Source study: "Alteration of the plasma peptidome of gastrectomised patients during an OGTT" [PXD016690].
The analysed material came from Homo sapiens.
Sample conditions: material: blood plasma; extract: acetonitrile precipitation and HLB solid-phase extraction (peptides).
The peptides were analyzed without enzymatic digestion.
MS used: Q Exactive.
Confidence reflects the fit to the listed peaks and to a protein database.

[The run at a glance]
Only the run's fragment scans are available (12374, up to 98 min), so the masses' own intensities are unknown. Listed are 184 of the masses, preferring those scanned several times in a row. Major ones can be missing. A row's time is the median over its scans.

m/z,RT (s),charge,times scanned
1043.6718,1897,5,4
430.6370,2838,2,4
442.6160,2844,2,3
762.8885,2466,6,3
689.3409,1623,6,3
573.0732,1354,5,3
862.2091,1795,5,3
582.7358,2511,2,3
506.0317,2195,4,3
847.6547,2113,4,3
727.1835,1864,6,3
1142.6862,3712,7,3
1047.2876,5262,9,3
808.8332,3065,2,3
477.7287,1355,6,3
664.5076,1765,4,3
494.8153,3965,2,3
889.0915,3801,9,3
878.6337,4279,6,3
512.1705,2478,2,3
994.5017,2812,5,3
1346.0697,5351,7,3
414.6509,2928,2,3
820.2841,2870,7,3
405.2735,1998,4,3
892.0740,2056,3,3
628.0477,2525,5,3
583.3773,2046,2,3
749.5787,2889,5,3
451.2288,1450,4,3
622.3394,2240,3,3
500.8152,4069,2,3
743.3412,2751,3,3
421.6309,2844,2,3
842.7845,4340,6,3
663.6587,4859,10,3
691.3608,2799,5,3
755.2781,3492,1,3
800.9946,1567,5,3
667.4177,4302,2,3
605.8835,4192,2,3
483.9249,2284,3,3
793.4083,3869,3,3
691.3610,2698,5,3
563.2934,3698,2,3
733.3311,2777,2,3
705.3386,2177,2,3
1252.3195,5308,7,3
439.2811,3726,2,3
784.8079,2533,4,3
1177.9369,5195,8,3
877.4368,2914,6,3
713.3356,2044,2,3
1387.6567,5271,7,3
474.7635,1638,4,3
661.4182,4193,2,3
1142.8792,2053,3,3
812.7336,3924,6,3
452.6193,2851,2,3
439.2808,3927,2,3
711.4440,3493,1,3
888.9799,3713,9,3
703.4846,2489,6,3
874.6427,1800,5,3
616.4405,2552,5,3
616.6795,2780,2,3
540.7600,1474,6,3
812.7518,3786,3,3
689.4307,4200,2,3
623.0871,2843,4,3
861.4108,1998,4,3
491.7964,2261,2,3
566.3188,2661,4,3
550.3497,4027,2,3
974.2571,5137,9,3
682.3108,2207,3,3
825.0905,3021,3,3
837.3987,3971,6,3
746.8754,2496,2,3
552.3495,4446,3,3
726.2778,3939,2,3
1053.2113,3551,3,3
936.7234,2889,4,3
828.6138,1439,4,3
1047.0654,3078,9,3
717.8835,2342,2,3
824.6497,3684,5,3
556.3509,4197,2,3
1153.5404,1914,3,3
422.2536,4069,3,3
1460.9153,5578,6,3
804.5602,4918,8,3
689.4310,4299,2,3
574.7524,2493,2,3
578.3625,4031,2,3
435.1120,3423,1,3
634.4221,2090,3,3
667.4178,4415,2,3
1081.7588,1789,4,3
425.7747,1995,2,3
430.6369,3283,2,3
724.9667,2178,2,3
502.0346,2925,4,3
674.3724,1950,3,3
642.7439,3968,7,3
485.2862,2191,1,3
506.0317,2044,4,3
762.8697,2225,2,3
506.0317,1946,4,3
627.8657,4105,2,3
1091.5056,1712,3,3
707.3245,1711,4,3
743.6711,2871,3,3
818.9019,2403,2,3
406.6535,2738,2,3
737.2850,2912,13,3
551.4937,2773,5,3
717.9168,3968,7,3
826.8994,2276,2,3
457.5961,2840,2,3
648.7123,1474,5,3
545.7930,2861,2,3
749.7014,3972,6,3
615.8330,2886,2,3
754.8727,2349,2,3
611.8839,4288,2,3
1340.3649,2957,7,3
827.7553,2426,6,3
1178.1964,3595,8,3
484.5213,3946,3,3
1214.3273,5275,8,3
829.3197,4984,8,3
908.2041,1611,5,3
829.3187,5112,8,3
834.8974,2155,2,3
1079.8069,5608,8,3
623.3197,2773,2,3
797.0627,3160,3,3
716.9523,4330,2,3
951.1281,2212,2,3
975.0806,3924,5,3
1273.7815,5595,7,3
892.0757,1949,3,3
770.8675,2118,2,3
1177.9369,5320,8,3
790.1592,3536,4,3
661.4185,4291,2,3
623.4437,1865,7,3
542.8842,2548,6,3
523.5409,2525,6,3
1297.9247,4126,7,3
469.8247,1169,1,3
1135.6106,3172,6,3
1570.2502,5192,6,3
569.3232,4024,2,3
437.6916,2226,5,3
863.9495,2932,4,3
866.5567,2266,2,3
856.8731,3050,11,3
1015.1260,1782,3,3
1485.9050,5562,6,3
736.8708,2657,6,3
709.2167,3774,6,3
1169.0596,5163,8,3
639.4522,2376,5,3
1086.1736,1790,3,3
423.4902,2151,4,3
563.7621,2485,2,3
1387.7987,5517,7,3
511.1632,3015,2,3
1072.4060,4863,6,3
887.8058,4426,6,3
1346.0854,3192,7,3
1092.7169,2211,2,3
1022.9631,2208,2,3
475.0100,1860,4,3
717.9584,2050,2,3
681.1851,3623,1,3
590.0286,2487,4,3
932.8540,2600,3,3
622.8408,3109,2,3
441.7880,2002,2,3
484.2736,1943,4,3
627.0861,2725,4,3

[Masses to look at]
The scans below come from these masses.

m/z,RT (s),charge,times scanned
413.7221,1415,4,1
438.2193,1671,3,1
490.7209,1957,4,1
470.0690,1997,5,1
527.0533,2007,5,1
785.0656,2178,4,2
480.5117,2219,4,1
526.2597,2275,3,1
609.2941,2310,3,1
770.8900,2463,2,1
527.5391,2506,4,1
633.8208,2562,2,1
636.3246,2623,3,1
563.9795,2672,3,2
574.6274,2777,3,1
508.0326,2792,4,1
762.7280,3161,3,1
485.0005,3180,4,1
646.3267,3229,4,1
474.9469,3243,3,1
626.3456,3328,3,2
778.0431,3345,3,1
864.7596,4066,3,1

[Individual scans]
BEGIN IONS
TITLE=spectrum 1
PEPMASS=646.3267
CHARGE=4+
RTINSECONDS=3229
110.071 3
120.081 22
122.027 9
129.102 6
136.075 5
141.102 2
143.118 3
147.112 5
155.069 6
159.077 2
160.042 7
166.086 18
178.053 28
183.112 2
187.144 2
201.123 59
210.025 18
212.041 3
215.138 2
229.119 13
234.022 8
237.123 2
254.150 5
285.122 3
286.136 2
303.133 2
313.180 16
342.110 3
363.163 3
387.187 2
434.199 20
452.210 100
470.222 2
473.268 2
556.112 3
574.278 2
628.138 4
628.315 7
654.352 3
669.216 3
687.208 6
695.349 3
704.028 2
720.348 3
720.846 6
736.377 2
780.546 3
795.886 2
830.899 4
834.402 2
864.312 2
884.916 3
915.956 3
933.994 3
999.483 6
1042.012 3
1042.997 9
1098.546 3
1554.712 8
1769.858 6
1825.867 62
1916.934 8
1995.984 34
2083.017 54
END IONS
Labelled peaks:
- 166.086: y1 +F
- 237.123: y2 +A
- 720.348: y12++
- 1554.712: y13 +D
- 834.402: y14++ +L
- 884.916: y15++ +T
- 1825.867: y16 +G
- 1995.984: y18 +GI
- 2083.017: y19 +S
- 1042.012: y19++
- 1098.546: y20++ +L
- 229.119: b2 +DL
- 286.136: b3 +G
- 387.187: b4 +T
- 201.123: a2
- 159.077: int(GT)
- 187.144: int(TL-CO)
- 215.138: int(TL)
- 110.071: imm H
- 120.081: imm F
Sequences that fit:
* DLGTLSGIGTLDGFRHRHPDEAAF (99%)

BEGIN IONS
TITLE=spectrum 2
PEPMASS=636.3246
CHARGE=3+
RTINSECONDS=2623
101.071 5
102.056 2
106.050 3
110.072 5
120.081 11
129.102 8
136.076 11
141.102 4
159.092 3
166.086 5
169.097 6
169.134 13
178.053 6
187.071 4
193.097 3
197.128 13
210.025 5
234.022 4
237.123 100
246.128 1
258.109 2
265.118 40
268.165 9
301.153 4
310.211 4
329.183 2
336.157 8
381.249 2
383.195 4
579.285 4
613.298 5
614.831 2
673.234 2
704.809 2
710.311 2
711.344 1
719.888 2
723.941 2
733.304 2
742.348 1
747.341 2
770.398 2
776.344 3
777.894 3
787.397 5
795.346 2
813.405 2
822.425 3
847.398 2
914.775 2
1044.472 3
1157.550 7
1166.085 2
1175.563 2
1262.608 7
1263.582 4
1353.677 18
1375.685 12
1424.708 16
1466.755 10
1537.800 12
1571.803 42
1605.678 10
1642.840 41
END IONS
Labelled peaks:
- 106.050: y1 +S
- 613.298: y5
- 776.344: y6 +Y
- 847.398: y7 +A
- 1175.563: y10 +AEK
- 1262.608: y11 +S
- 1375.685: y12 +I
- 1571.803: y14 +PV
- 1642.840: y15 +A
- 265.118: b2 +TY
- 336.157: b3 +A
- 329.183: y3-H2O
- 1157.550: y10-H2O
- 579.285: y10-H2O++
- 777.894: y14-NH3++
- 813.405: y15-NH3++
- 237.123: a2
- 141.102: int(AP-CO)
- 169.097: int(AP)
- 169.134: int(PV-CO)
- 197.128: int(PV)
- 258.109: int(EQ)
- 268.165: int(APV)
- 310.211: int(PVI)
- 381.249: int(APVI)
- 101.071: imm Q
- 102.056: imm E
- 110.072: imm H
- 136.076: imm Y
Sequences that fit:
* TYAPVISAEKAYHEQLS (99%)

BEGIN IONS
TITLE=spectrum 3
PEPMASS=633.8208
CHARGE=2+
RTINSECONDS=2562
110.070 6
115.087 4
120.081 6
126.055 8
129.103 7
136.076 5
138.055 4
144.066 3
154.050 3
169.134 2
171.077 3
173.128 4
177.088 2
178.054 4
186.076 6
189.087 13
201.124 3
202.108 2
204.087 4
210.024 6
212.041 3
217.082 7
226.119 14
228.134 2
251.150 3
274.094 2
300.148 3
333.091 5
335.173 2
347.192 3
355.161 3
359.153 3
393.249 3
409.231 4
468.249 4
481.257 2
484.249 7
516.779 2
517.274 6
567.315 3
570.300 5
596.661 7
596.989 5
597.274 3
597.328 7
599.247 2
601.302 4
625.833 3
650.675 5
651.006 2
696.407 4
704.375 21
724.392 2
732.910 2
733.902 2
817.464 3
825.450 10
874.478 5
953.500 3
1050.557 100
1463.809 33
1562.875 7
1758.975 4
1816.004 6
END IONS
Labelled peaks:
- 177.088: y2 +SA
- 347.192: y4 +IG
- 484.249: y5 +H
- 597.328: y6 +L
- 696.407: y7 +V
- 825.450: y8 +E
- 953.500: y9 +Q
- 1050.557: y10 +P
- 217.082: b2 +SE
- 517.274: b9++
- 468.249: y9-H2O++
- 516.779: y10-H2O++
- 189.087: a2
- 226.119: int(PQ)
- 251.150: int(LH)
- 355.161: int(EPQ)
- 567.315: int(PQEVL)
- 704.375: int(PQEVLH)
- 110.070: imm H
Sequences that fit:
* SEPQEVLHIGSA (99%)

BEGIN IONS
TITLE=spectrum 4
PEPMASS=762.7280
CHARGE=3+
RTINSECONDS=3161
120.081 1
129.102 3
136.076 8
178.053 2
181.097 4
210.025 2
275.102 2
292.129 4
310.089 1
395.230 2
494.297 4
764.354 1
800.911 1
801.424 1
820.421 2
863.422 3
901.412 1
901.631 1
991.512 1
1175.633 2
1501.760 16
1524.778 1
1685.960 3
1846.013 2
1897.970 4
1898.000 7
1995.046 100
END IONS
Labelled peaks:
- 310.089: y2 +C[Carbamidomethyl]M
- 764.354: y6
- 863.422: y7 +V
- 991.512: y8 +K
- 1175.633: y10 +LA
- 1501.760: y14
- 800.911: y15++ +V
- 1898.000: y18 +PTV
- 1995.046: y19 +P
- 292.129: b2 +YQ
- 275.102: b2-NH3
- 395.230: int(PPTV)
- 494.297: int(PPTVV)
- 136.076: imm Y
Sequences that fit:
* YQPPTVVPGGDLAKVQRAVC[Carbamidomethyl]M (90%)

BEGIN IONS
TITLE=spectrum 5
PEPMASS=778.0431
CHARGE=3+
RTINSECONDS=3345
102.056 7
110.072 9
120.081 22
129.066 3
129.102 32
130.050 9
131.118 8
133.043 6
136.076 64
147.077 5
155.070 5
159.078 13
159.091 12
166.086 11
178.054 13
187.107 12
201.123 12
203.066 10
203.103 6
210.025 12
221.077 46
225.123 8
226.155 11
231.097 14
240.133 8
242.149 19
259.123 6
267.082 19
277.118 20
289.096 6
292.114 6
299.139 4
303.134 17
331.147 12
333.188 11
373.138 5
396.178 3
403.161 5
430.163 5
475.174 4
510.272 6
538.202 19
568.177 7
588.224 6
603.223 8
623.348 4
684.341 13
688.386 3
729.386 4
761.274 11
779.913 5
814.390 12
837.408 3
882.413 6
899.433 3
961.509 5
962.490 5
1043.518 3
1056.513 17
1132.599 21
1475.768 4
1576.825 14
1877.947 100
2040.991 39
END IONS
Labelled peaks:
- 221.077: y2 +SD
- 292.114: y3 +A
- 962.490: b7
- 510.272: b8++ +G
- 1132.599: b9 +I
- 623.348: b10++ +I
- 1475.768: b12 +ET
- 1576.825: b13 +T
- 1877.947: b15 +WD
- 2040.991: b16 +Y
- 1056.513: b17++ +A
- 203.066: y2-H2O
- 240.133: b2-H2O
- 729.386: b12-H2O++
- 779.913: b13-H2O++
- 203.103: int(TT)
- 231.097: int(ET)
- 403.161: int(TWD)
- 102.056: imm E
- 110.072: imm H
- 136.076: imm Y
- 159.091: imm W
Sequences that fit:
* KEKHYYIGIIETTWDYASD (90%)

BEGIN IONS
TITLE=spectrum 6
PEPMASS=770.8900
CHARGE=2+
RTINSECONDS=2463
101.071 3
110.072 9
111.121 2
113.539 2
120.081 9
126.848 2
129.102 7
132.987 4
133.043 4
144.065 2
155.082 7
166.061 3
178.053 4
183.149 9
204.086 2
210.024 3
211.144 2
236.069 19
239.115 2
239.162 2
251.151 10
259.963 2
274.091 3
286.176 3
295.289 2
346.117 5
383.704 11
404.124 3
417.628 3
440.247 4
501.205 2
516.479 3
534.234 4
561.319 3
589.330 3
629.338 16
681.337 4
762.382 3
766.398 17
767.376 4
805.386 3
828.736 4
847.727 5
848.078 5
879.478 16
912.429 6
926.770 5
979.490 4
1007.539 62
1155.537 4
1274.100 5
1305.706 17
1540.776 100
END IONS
Labelled peaks:
- 236.069: y2 +C[Carbamidomethyl]G
- 534.234: y5 +IGQ
- 912.429: y8 +HIQ
- 629.338: b5
- 766.398: b6 +H
- 383.704: b6++
- 879.478: b7 +I
- 440.247: b7++
- 1007.539: b8 +Q
- 589.330: b10++ +IG
- 1305.706: b11 +Q
- 346.117: y3-H2O
- 404.124: y4-NH3
- 762.382: precursor-NH3++
- 1540.776: precursor
- 251.151: int(HI)
- 101.071: imm Q
- 110.072: imm H
- 133.043: imm C(cam)
Sequences that fit:
* MREIVHIQIGQC[Carbamidomethyl]G (99%)

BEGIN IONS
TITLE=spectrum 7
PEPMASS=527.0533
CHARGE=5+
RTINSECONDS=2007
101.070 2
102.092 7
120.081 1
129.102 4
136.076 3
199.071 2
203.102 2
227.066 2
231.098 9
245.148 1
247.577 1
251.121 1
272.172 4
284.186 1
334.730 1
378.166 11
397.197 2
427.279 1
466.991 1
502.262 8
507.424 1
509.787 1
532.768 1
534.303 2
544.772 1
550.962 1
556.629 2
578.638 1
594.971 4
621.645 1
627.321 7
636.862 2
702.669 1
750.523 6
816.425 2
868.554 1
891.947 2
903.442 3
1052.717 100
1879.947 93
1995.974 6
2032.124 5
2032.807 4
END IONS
Labelled peaks:
- 502.262: y4
- 816.425: y7 +SQV
- 636.862: y11++
- 556.629: y14+++ +EEH
- 891.947: y15++ +D
- 594.971: y15+++
- 1879.947: y16 +P
- 627.321: y16+++
- 231.098: b2 +TE
- 378.166: b3 +F
- 203.102: a2
- 101.070: imm Q
- 120.081: imm F
Sequences that fit:
* TEFMQDPDEEHLKKSSQVPRTE (90%)

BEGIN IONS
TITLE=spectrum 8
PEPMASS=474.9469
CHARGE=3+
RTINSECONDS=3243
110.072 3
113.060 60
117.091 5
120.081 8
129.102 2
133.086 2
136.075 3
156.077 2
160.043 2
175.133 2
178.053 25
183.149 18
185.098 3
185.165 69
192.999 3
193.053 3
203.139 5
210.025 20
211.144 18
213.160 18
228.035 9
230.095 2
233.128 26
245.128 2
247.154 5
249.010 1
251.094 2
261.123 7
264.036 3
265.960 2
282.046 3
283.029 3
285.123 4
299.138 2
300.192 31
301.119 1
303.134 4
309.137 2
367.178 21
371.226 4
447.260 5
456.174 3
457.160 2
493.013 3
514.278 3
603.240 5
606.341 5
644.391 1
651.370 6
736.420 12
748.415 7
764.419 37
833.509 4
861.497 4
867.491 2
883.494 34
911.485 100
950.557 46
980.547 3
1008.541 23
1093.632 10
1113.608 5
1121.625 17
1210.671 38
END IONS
Labelled peaks:
- 203.139: y2 +LA
- 300.192: y3 +P
- 447.260: y4 +F
- 950.557: y8
- 1210.671: y10 +PY
- 213.160: b2 +LV
- 185.165: a2
- 514.278: int(PYPR)
- 651.370: int(PRIHF)
- 764.419: int(PYPRIH)
- 110.072: imm H
- 120.081: imm F
- 136.075: imm Y
Sequences that fit:
* LVPYPRIHFPLA (99%)

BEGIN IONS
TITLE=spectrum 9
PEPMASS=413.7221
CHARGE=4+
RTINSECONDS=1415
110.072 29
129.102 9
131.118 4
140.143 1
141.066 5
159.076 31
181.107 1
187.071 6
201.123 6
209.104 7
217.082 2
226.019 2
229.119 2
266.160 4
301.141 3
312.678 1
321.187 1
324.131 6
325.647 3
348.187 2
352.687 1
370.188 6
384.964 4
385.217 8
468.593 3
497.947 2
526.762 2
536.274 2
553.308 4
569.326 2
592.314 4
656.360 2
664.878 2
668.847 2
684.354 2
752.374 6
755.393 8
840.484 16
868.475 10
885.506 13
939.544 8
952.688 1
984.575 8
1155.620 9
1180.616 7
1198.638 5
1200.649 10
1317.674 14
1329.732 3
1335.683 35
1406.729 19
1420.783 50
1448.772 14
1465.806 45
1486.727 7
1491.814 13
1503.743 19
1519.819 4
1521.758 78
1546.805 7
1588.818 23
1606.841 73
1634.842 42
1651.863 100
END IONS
Labelled peaks:
- 131.118: y1 +L-[Amidated]
- 885.506: y7
- 984.575: y8 +V
- 1200.649: y10 +SE
- 664.878: y11++ +K
- 1465.806: y12 +H
- 384.964: y13++++ +A
- 187.071: b2 +DA
- 324.131: b3 +H
- 1406.729: b12
- 1521.758: b13 +D
- 868.475: y7-NH3
- 592.314: y10-NH3++
- 656.360: y11-NH3++
- 1448.772: y12-NH3
- 1519.819: y13-NH3
- 325.647: b6-H2O++
- 1503.743: b13-H2O
- 752.374: b13-H2O++
- 159.076: a2
- 1651.863: precursor
- 110.072: imm H
Sequences that fit:
* DAHKSEVAHRFKDL-[Amidated] (99%)

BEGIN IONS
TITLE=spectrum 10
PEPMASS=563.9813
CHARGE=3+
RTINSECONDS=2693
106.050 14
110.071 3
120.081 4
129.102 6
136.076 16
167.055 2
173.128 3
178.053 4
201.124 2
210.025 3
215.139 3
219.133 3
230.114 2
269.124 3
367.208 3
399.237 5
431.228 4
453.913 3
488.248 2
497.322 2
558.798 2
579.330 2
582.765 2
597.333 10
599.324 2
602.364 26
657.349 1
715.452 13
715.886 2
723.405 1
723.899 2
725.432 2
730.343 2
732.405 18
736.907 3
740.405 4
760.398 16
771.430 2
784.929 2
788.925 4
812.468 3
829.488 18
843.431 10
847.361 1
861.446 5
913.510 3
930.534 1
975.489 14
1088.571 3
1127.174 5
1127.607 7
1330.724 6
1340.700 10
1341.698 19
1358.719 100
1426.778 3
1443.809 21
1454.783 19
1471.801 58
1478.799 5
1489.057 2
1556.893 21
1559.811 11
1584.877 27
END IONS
Labelled peaks:
- 106.050: y1 +S
- 219.133: y2 +I
- 602.364: y5 +NRL
- 715.452: y6 +L
- 829.488: y7 +N
- 930.534: y8 +T
- 788.925: y13++
- 399.237: b3 +IER
- 597.333: b5 +PT
- 760.398: b6 +Y
- 861.446: b7 +T
- 431.228: b7++
- 975.489: b8 +N
- 488.248: b8++
- 1088.571: b9 +L
- 1358.719: b11 +NR
- 1471.801: b12 +L
- 1584.877: b13 +I
- 201.124: y2-H2O
- 812.468: y7-NH3
- 913.510: y8-NH3
- 715.886: y12-NH3++
- 1559.811: y13-NH3
- 579.330: b5-H2O
- 843.431: b7-H2O
- 1340.700: b11-H2O
- 1341.698: b11-NH3
- 1454.783: b12-NH3
- 215.139: a2
- 732.405: a6
- 1330.724: a11
- 1443.809: a12
- 1556.893: a13
- 497.322: int(LNRL)
- 136.076: imm Y
Sequences that fit:
* IERPTYTNLNRLIS (99%)

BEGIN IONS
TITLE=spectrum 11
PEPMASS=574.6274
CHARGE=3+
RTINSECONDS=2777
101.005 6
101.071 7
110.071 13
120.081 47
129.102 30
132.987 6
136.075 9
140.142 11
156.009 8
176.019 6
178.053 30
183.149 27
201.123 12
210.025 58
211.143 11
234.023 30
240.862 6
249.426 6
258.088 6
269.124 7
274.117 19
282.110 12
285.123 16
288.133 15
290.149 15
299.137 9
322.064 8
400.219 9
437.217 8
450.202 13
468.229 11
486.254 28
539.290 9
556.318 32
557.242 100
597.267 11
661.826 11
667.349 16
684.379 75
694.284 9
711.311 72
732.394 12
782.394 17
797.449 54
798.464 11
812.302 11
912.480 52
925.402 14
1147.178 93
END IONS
Labelled peaks:
- 400.219: y4
- 556.318: y5 +R
- 684.379: y6 +Q
- 797.449: y7 +L
- 912.480: y8 +D
- 211.143: b2 +LP
- 468.229: b4 +PC[Carbamidomethyl]
- 597.267: b5 +E
- 711.311: b6 +N
- 925.402: b8 +VD
- 661.826: b11++ +LQR
- 539.290: y5-NH3
- 667.349: y6-NH3
- 694.284: b6-NH3
- 183.149: a2
- 269.124: int(PNG)
- 101.071: imm Q
Sequences that fit:
* LPPC[Carbamidomethyl]ENVDLQRPNGL (99%)

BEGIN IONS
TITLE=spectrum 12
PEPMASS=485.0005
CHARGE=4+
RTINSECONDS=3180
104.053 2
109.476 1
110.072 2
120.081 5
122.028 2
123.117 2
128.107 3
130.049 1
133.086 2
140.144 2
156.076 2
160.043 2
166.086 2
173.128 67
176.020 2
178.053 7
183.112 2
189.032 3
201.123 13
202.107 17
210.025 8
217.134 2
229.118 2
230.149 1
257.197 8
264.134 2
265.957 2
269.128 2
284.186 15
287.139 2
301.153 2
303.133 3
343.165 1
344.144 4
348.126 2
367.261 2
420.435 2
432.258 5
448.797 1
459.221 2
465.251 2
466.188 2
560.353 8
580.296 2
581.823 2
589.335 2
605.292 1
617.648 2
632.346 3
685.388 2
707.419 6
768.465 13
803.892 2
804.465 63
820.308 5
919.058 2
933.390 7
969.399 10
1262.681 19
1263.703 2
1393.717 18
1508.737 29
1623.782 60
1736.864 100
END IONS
Labelled peaks:
- 432.258: y4
- 560.353: y5 +K
- 707.419: y6 +F
- 804.465: y7 +P
- 1262.681: y11
- 1393.717: y12 +M
- 465.251: y12+++
- 1508.737: y13 +D
- 1623.782: y14 +D
- 1736.864: y15 +L
- 201.123: b2 +SL
- 803.892: y14-NH3++
- 183.112: b2-H2O
- 173.128: a2
- 229.118: int(LD)
- 230.149: int(TK)
- 344.144: int(LDD)
- 459.221: int(TKND)
- 104.053: imm M
- 120.081: imm F
Sequences that fit:
* SLLDDMTKNDPFKARVS (99%)

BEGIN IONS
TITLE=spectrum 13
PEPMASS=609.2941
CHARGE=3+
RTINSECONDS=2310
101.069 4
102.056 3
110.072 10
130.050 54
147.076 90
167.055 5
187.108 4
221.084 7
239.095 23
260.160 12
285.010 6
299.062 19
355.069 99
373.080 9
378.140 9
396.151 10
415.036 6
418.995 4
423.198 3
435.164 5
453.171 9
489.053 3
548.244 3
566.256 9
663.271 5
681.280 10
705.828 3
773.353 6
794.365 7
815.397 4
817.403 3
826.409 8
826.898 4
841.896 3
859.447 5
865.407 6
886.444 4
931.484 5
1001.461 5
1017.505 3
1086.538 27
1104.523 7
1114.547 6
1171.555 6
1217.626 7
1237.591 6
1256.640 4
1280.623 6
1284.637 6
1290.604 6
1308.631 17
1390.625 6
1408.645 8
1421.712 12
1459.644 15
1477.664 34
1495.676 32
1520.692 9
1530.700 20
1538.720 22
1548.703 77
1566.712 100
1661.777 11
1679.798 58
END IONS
Labelled peaks:
- 147.076: y1 +Q
- 260.160: y2 +L
- 396.151: b3 +EEH
- 453.171: b4 +G
- 566.256: b5 +I
- 681.280: b6 +D
- 794.365: b7 +L
- 865.407: b8 +A
- 1408.645: b14
- 1495.676: b15 +S
- 1566.712: b16 +A
- 1679.798: b17 +L
- 130.050: y1-NH3
- 886.444: y9-H2O
- 378.140: b3-H2O
- 435.164: b4-H2O
- 548.244: b5-H2O
- 663.271: b6-H2O
- 1390.625: b14-H2O
- 1477.664: b15-H2O
- 1548.703: b16-H2O
- 1661.777: b17-H2O
- 102.056: a1
- 1538.720: a16
- 423.198: int(HGID)
- 110.072: imm H
Sequences that fit:
* EEHGIDLAGSDRGASALQ (99%)

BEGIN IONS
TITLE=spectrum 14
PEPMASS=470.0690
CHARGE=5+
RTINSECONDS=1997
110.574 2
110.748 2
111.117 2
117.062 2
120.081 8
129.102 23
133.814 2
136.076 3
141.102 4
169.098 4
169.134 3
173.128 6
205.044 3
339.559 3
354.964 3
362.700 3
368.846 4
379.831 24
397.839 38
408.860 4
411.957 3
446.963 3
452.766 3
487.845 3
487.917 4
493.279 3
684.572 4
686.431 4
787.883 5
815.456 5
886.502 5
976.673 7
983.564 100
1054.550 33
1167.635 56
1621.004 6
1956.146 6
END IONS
Labelled peaks:
- 686.431: y6
- 886.502: y8 +AE
- 983.564: y9 +P
- 1054.550: b11
- 1167.635: b12 +L
- 129.102: y1-H2O
- 141.102: int(PA-CO)
- 169.098: int(PA)
Sequences that fit:
* SAKPTKPAASDLPVPAEGVRNIK (60%)
* anything else (40%)

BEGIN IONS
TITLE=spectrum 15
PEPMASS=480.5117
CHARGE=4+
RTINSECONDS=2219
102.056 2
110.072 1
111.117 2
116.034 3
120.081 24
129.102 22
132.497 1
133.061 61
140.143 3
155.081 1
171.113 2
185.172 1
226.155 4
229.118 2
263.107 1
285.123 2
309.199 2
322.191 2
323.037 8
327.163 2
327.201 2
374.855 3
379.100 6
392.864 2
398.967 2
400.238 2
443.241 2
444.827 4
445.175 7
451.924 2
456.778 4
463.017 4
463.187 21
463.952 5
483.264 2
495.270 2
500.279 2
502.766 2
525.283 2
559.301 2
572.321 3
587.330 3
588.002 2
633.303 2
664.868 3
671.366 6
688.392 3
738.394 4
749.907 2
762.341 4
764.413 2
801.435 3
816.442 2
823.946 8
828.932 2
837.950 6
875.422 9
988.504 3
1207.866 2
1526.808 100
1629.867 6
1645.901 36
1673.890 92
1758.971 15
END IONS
Labelled peaks:
- 133.061: y1 +N
- 327.201: b3 +TPK
- 671.366: b7
- 400.238: b8++ +K
- 456.778: b9++ +I
- 1526.808: b14
- 1673.890: b15 +F
- 116.034: y1-NH3
- 229.118: y2-NH3
- 828.932: b15-NH3++
- 171.113: a2
- 226.155: int(PK)
- 102.056: imm E
- 120.081: imm F
Sequences that fit:
* TPKGSSLKIEERAEFLN (90%)

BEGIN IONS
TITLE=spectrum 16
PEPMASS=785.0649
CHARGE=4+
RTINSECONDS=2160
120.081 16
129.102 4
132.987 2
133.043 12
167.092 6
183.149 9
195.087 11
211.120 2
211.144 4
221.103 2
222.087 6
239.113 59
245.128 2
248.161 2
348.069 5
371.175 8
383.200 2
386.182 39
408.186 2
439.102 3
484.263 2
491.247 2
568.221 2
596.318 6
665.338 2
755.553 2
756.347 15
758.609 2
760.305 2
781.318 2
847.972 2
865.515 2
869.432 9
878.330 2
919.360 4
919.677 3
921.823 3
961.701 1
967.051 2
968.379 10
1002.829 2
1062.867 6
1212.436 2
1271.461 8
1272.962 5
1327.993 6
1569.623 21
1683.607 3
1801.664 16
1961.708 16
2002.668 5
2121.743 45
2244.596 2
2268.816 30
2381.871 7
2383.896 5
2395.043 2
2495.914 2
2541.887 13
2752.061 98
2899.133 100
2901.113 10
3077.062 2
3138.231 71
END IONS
Labelled peaks:
- 248.161: y2 +KT
- 408.186: y3 +C[Carbamidomethyl]
- 568.221: y4 +C[Carbamidomethyl]
- 1801.664: y14
- 1961.708: y15 +C[Carbamidomethyl]
- 2121.743: y16 +C[Carbamidomethyl]
- 2268.816: y17 +F
- 2381.871: y18 +I
- 2541.887: y19 +C[Carbamidomethyl]
- 1271.461: y19++
- 847.972: y19+++
- 1327.993: y20++ +I
- 2752.061: y21 +P
- 2899.133: y22 +F
- 967.051: y22+++
- 239.113: b2 +TH
- 386.182: b3 +F
- 596.318: b5 +PI
- 756.347: b6 +C[Carbamidomethyl]
- 869.432: b7 +I
- 221.103: b2-H2O
- 211.120: a2
- 183.149: int(PI-CO)
- 211.144: int(PI)
- 245.128: int(FP)
- 371.175: int(PIC[Carbamidomethyl])
- 120.081: imm F
- 133.043: imm C(cam)
Sequences that fit:
* THFPIC[Carbamidomethyl]IFC[Carbamidomethyl]C[Carbamidomethyl]GC[Carbamidomethyl]C[Carbamidomethyl]HRSKC[Carbamidomethyl]GMC[Carbamidomethyl]C[Carbamidomethyl]KT (99%)

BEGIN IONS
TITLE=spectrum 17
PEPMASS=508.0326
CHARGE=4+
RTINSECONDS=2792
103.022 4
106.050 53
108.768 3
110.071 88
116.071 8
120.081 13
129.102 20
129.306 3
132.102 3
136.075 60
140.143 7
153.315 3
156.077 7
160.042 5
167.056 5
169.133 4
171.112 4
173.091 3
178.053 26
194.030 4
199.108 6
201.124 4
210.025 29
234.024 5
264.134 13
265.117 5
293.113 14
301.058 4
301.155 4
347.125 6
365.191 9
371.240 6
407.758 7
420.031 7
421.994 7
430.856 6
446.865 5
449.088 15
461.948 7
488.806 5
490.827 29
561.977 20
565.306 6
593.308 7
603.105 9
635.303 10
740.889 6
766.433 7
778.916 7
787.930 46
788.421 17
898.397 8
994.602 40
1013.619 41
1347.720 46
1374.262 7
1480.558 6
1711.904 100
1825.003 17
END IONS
Labelled peaks:
- 106.050: y1 +S
- 371.240: b3 +RTL
- 407.758: b7++
- 1347.720: b12
- 787.930: b14++ +LN
- 1711.904: b15 +H
- 1825.003: b16 +L
- 994.602: b9-H2O
- 778.916: b14-H2O++
- 171.112: int(TP-CO)
- 199.108: int(TP)
- 265.117: int(TY)
- 365.191: int(LNH)
- 110.071: imm H
- 136.075: imm Y
Sequences that fit:
* RTLKLTTPTYGDLNHLVS (90%)

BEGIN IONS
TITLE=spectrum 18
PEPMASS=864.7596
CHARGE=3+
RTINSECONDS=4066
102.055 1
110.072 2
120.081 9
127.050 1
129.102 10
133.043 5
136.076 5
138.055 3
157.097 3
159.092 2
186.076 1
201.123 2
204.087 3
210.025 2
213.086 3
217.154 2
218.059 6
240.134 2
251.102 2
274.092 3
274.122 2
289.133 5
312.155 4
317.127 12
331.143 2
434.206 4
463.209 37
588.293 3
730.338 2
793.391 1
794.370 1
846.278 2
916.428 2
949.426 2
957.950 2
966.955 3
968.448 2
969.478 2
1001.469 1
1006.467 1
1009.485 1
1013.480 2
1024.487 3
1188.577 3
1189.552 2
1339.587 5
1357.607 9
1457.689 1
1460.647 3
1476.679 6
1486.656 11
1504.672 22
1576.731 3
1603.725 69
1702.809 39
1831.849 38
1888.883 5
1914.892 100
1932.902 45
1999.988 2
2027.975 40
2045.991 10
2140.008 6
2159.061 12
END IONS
Labelled peaks:
- 217.154: y2 +VV
- 434.206: y4 +C[Carbamidomethyl]G
- 1013.480: b8
- 1357.607: b11 +ENT
- 1504.672: b12 +F
- 1603.725: b13 +V
- 1702.809: b14 +V
- 1831.849: b15 +E
- 916.428: b15++
- 1932.902: b16 +T
- 966.955: b16++
- 2045.991: b17 +L
- 2159.061: b18 +I
- 1188.577: b20++ +C[Carbamidomethyl]G
- 1339.587: b11-H2O
- 1486.656: b12-H2O
- 1914.892: b16-H2O
- 957.950: b16-H2O++
- 2027.975: b17-H2O
- 1476.679: a12
- 129.102: int(GV-CO)
- 157.097: int(GV)
- 218.059: int(C[Carbamidomethyl]G)
- 274.122: int(IC[Carbamidomethyl])
- 317.127: int(C[Carbamidomethyl]GV)
- 331.143: int(IC[Carbamidomethyl]G)
- 102.055: imm E
- 110.072: imm H
- 120.081: imm F
- 133.043: imm C(cam)
Sequences that fit:
* NC[Carbamidomethyl]NAIRHFENTFVVETLIC[Carbamidomethyl]GVV (90%)

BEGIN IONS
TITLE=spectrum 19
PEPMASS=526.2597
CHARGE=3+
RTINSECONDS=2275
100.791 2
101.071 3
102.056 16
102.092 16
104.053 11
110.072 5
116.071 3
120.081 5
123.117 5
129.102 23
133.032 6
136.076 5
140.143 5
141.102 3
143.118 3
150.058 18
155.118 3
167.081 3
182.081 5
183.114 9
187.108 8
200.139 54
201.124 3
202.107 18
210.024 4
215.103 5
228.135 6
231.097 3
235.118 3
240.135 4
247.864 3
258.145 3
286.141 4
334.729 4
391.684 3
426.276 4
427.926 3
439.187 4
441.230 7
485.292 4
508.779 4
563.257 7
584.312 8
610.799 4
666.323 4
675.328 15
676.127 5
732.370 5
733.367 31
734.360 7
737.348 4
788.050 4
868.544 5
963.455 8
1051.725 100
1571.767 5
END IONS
Labelled peaks:
- 150.058: y1 +M
- 563.257: y4 +RQE
- 733.367: y6 +GL
- 963.455: y8 +TE
- 610.799: y10++ +KE
- 675.328: y11++ +E
- 228.135: b2 +NL
- 666.323: y11-H2O++
- 200.139: a2
- 101.071: imm Q
- 102.056: imm E
- 104.053: imm M
Sequences that fit:
* NLEKETEGLRQEM (99%)

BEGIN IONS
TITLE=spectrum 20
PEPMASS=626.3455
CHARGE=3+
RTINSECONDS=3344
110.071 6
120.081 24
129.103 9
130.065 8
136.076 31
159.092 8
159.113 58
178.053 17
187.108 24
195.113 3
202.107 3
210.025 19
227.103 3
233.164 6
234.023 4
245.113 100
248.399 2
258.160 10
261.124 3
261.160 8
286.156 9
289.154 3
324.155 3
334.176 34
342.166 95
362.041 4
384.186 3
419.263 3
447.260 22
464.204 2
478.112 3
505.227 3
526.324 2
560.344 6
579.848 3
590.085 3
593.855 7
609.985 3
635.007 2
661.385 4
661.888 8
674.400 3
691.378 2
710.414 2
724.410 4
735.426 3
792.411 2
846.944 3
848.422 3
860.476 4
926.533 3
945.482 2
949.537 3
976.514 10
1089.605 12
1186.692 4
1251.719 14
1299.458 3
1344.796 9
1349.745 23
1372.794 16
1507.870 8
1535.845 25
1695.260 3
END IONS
Labelled peaks:
- 245.113: y2 +PE
- 342.166: y3 +P
- 505.227: y4 +Y
- 187.108: b2 +SV
- 334.176: b3 +F
- 447.260: b4 +L
- 560.344: b5 +I
- 1372.794: b12
- 227.103: y2-H2O
- 324.155: y3-H2O
- 159.113: a2
- 419.263: a4
- 1344.796: a12
- 195.113: int(PP)
- 233.164: int(FL-CO)
- 258.160: int(VW-CO)
- 261.124: int(YP)
- 261.160: int(FL)
- 286.156: int(VW)
- 120.081: imm F
- 136.076: imm Y
- 159.092: imm W
Sequences that fit:
* SVFLIKGDKVWVYPPE (99%)

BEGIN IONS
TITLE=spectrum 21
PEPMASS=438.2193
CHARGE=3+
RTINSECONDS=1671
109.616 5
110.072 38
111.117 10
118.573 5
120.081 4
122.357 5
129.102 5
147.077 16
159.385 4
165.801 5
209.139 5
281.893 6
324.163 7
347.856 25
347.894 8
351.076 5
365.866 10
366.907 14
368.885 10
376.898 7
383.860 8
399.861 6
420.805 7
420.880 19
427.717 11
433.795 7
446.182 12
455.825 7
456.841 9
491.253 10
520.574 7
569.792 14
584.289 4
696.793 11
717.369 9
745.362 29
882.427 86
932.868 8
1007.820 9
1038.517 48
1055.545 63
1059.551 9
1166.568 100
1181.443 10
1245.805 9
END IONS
Labelled peaks:
- 147.077: y2 +AG
- 446.182: b3 +REC[Carbamidomethyl]
- 745.362: b6 +ISV
- 882.427: b7 +H
- 491.253: b8++ +V
- 1038.517: b9 +G
- 1166.568: b10 +Q
- 717.369: a6
- 110.072: imm H
Sequences that fit:
* REC[Carbamidomethyl]ISVHVGQAG (99%)

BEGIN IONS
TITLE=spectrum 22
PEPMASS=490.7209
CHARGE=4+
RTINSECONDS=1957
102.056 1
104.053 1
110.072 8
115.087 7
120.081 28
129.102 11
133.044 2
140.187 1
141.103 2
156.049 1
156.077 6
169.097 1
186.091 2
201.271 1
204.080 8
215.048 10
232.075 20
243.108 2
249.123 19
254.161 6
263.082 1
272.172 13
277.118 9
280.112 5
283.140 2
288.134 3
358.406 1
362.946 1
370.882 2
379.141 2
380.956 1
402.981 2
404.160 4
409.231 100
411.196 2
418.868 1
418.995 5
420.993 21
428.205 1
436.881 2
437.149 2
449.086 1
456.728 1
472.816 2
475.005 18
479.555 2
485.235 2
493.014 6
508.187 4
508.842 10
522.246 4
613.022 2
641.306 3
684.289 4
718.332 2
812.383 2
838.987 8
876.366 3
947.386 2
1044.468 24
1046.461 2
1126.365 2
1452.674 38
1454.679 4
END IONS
Labelled peaks:
- 156.077: y1 +H
- 409.231: y3 +PR
- 684.289: y5 +C[Carbamidomethyl]D
- 812.383: y6 +K
- 1452.674: y12
- 232.075: b2 +AC[Carbamidomethyl]
- 379.141: b3 +F
- 508.187: b4 +E
- 718.332: y12-NH3++
- 204.080: a2
- 141.103: int(PA-CO)
- 169.097: int(PA)
- 243.108: int(NQ)
- 249.123: int(FE-CO)
- 254.161: int(PR)
- 277.118: int(FE)
- 283.140: int(PAN)
- 404.160: int(KC[Carbamidomethyl]D)
- 411.196: int(PANQ)
- 437.149: int(C[Carbamidomethyl]FE)
- 641.306: int(PANQMV)
- 102.056: imm E
- 104.053: imm M
- 110.072: imm H
- 120.081: imm F
- 133.044: imm C(cam)
Sequences that fit:
* AC[Carbamidomethyl]FEPANQMVKC[Carbamidomethyl]DPRH (90%)

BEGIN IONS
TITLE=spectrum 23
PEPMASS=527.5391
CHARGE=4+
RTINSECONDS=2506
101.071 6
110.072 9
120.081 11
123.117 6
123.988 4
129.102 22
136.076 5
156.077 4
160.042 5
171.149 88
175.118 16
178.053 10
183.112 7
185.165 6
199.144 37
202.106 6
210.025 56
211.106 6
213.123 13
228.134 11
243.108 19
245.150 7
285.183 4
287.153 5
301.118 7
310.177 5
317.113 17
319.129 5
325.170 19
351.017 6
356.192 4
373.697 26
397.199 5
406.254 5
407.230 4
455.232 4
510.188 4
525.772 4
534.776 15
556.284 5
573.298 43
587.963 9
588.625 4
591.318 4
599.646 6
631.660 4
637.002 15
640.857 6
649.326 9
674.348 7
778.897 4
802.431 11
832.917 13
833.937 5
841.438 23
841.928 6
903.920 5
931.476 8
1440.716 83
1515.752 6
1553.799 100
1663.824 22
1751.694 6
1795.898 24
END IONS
Labelled peaks:
- 175.118: y1 +R
- 573.298: y5
- 287.153: y5++
- 674.348: y6 +T
- 802.431: y7 +K
- 931.476: y8 +E
- 534.776: y9++ +H
- 591.318: y10++ +L
- 640.857: y11++ +V
- 1440.716: y12 +C[Carbamidomethyl]
- 1553.799: y13 +L
- 841.438: y14++ +Q
- 1795.898: y15 +N
- 637.002: y16+++ +L
- 199.144: b2 +VV
- 525.772: y9-H2O++
- 832.917: y14-NH3++
- 171.149: a2
- 228.134: int(LN)
- 243.108: int(NQ)
- 356.192: int(LNQ)
- 101.071: imm Q
- 110.072: imm H
Sequences that fit:
* VVLNQLC[Carbamidomethyl]VLHEKTPVSDR (99%)

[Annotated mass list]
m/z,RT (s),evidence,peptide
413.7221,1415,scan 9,DAHKSEVAHRFKDL-[Amidated]
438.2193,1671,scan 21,REC[Carbamidomethyl]ISVHVGQAG
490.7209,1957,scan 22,AC[Carbamidomethyl]FEPANQMVKC[Carbamidomethyl]DPRH
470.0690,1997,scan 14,SAKPTKPAASDLPVPAEGVRNIK (uncertain)
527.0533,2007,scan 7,TEFMQDPDEEHLKKSSQVPRTE
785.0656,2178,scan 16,THFPIC[Carbamidomethyl]IFC[Carbamidomethyl]C[Carbamidomethyl]GC[Carbamidomethyl]C[Carbamidomethyl]HRSKC[Carbamidomethyl]GMC[Carbamidomethyl]C[Carbamidomethyl]KT
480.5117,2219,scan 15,TPKGSSLKIEERAEFLN
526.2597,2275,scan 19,NLEKETEGLRQEM
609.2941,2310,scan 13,EEHGIDLAGSDRGASALQ
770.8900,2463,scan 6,MREIVHIQIGQC[Carbamidomethyl]G
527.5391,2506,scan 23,VVLNQLC[Carbamidomethyl]VLHEKTPVSDR
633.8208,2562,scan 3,SEPQEVLHIGSA
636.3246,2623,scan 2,TYAPVISAEKAYHEQLS
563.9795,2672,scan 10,IERPTYTNLNRLIS
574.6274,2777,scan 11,LPPC[Carbamidomethyl]ENVDLQRPNGL
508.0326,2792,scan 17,RTLKLTTPTYGDLNHLVS
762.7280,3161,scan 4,YQPPTVVPGGDLAKVQRAVC[Carbamidomethyl]M
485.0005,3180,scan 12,SLLDDMTKNDPFKARVS
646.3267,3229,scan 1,DLGTLSGIGTLDGFRHRHPDEAAF
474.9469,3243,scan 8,LVPYPRIHFPLA
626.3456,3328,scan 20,SVFLIKGDKVWVYPPE
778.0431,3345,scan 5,KEKHYYIGIIETTWDYASD
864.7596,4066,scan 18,NC[Carbamidomethyl]NAIRHFENTFVVETLIC[Carbamidomethyl]GVV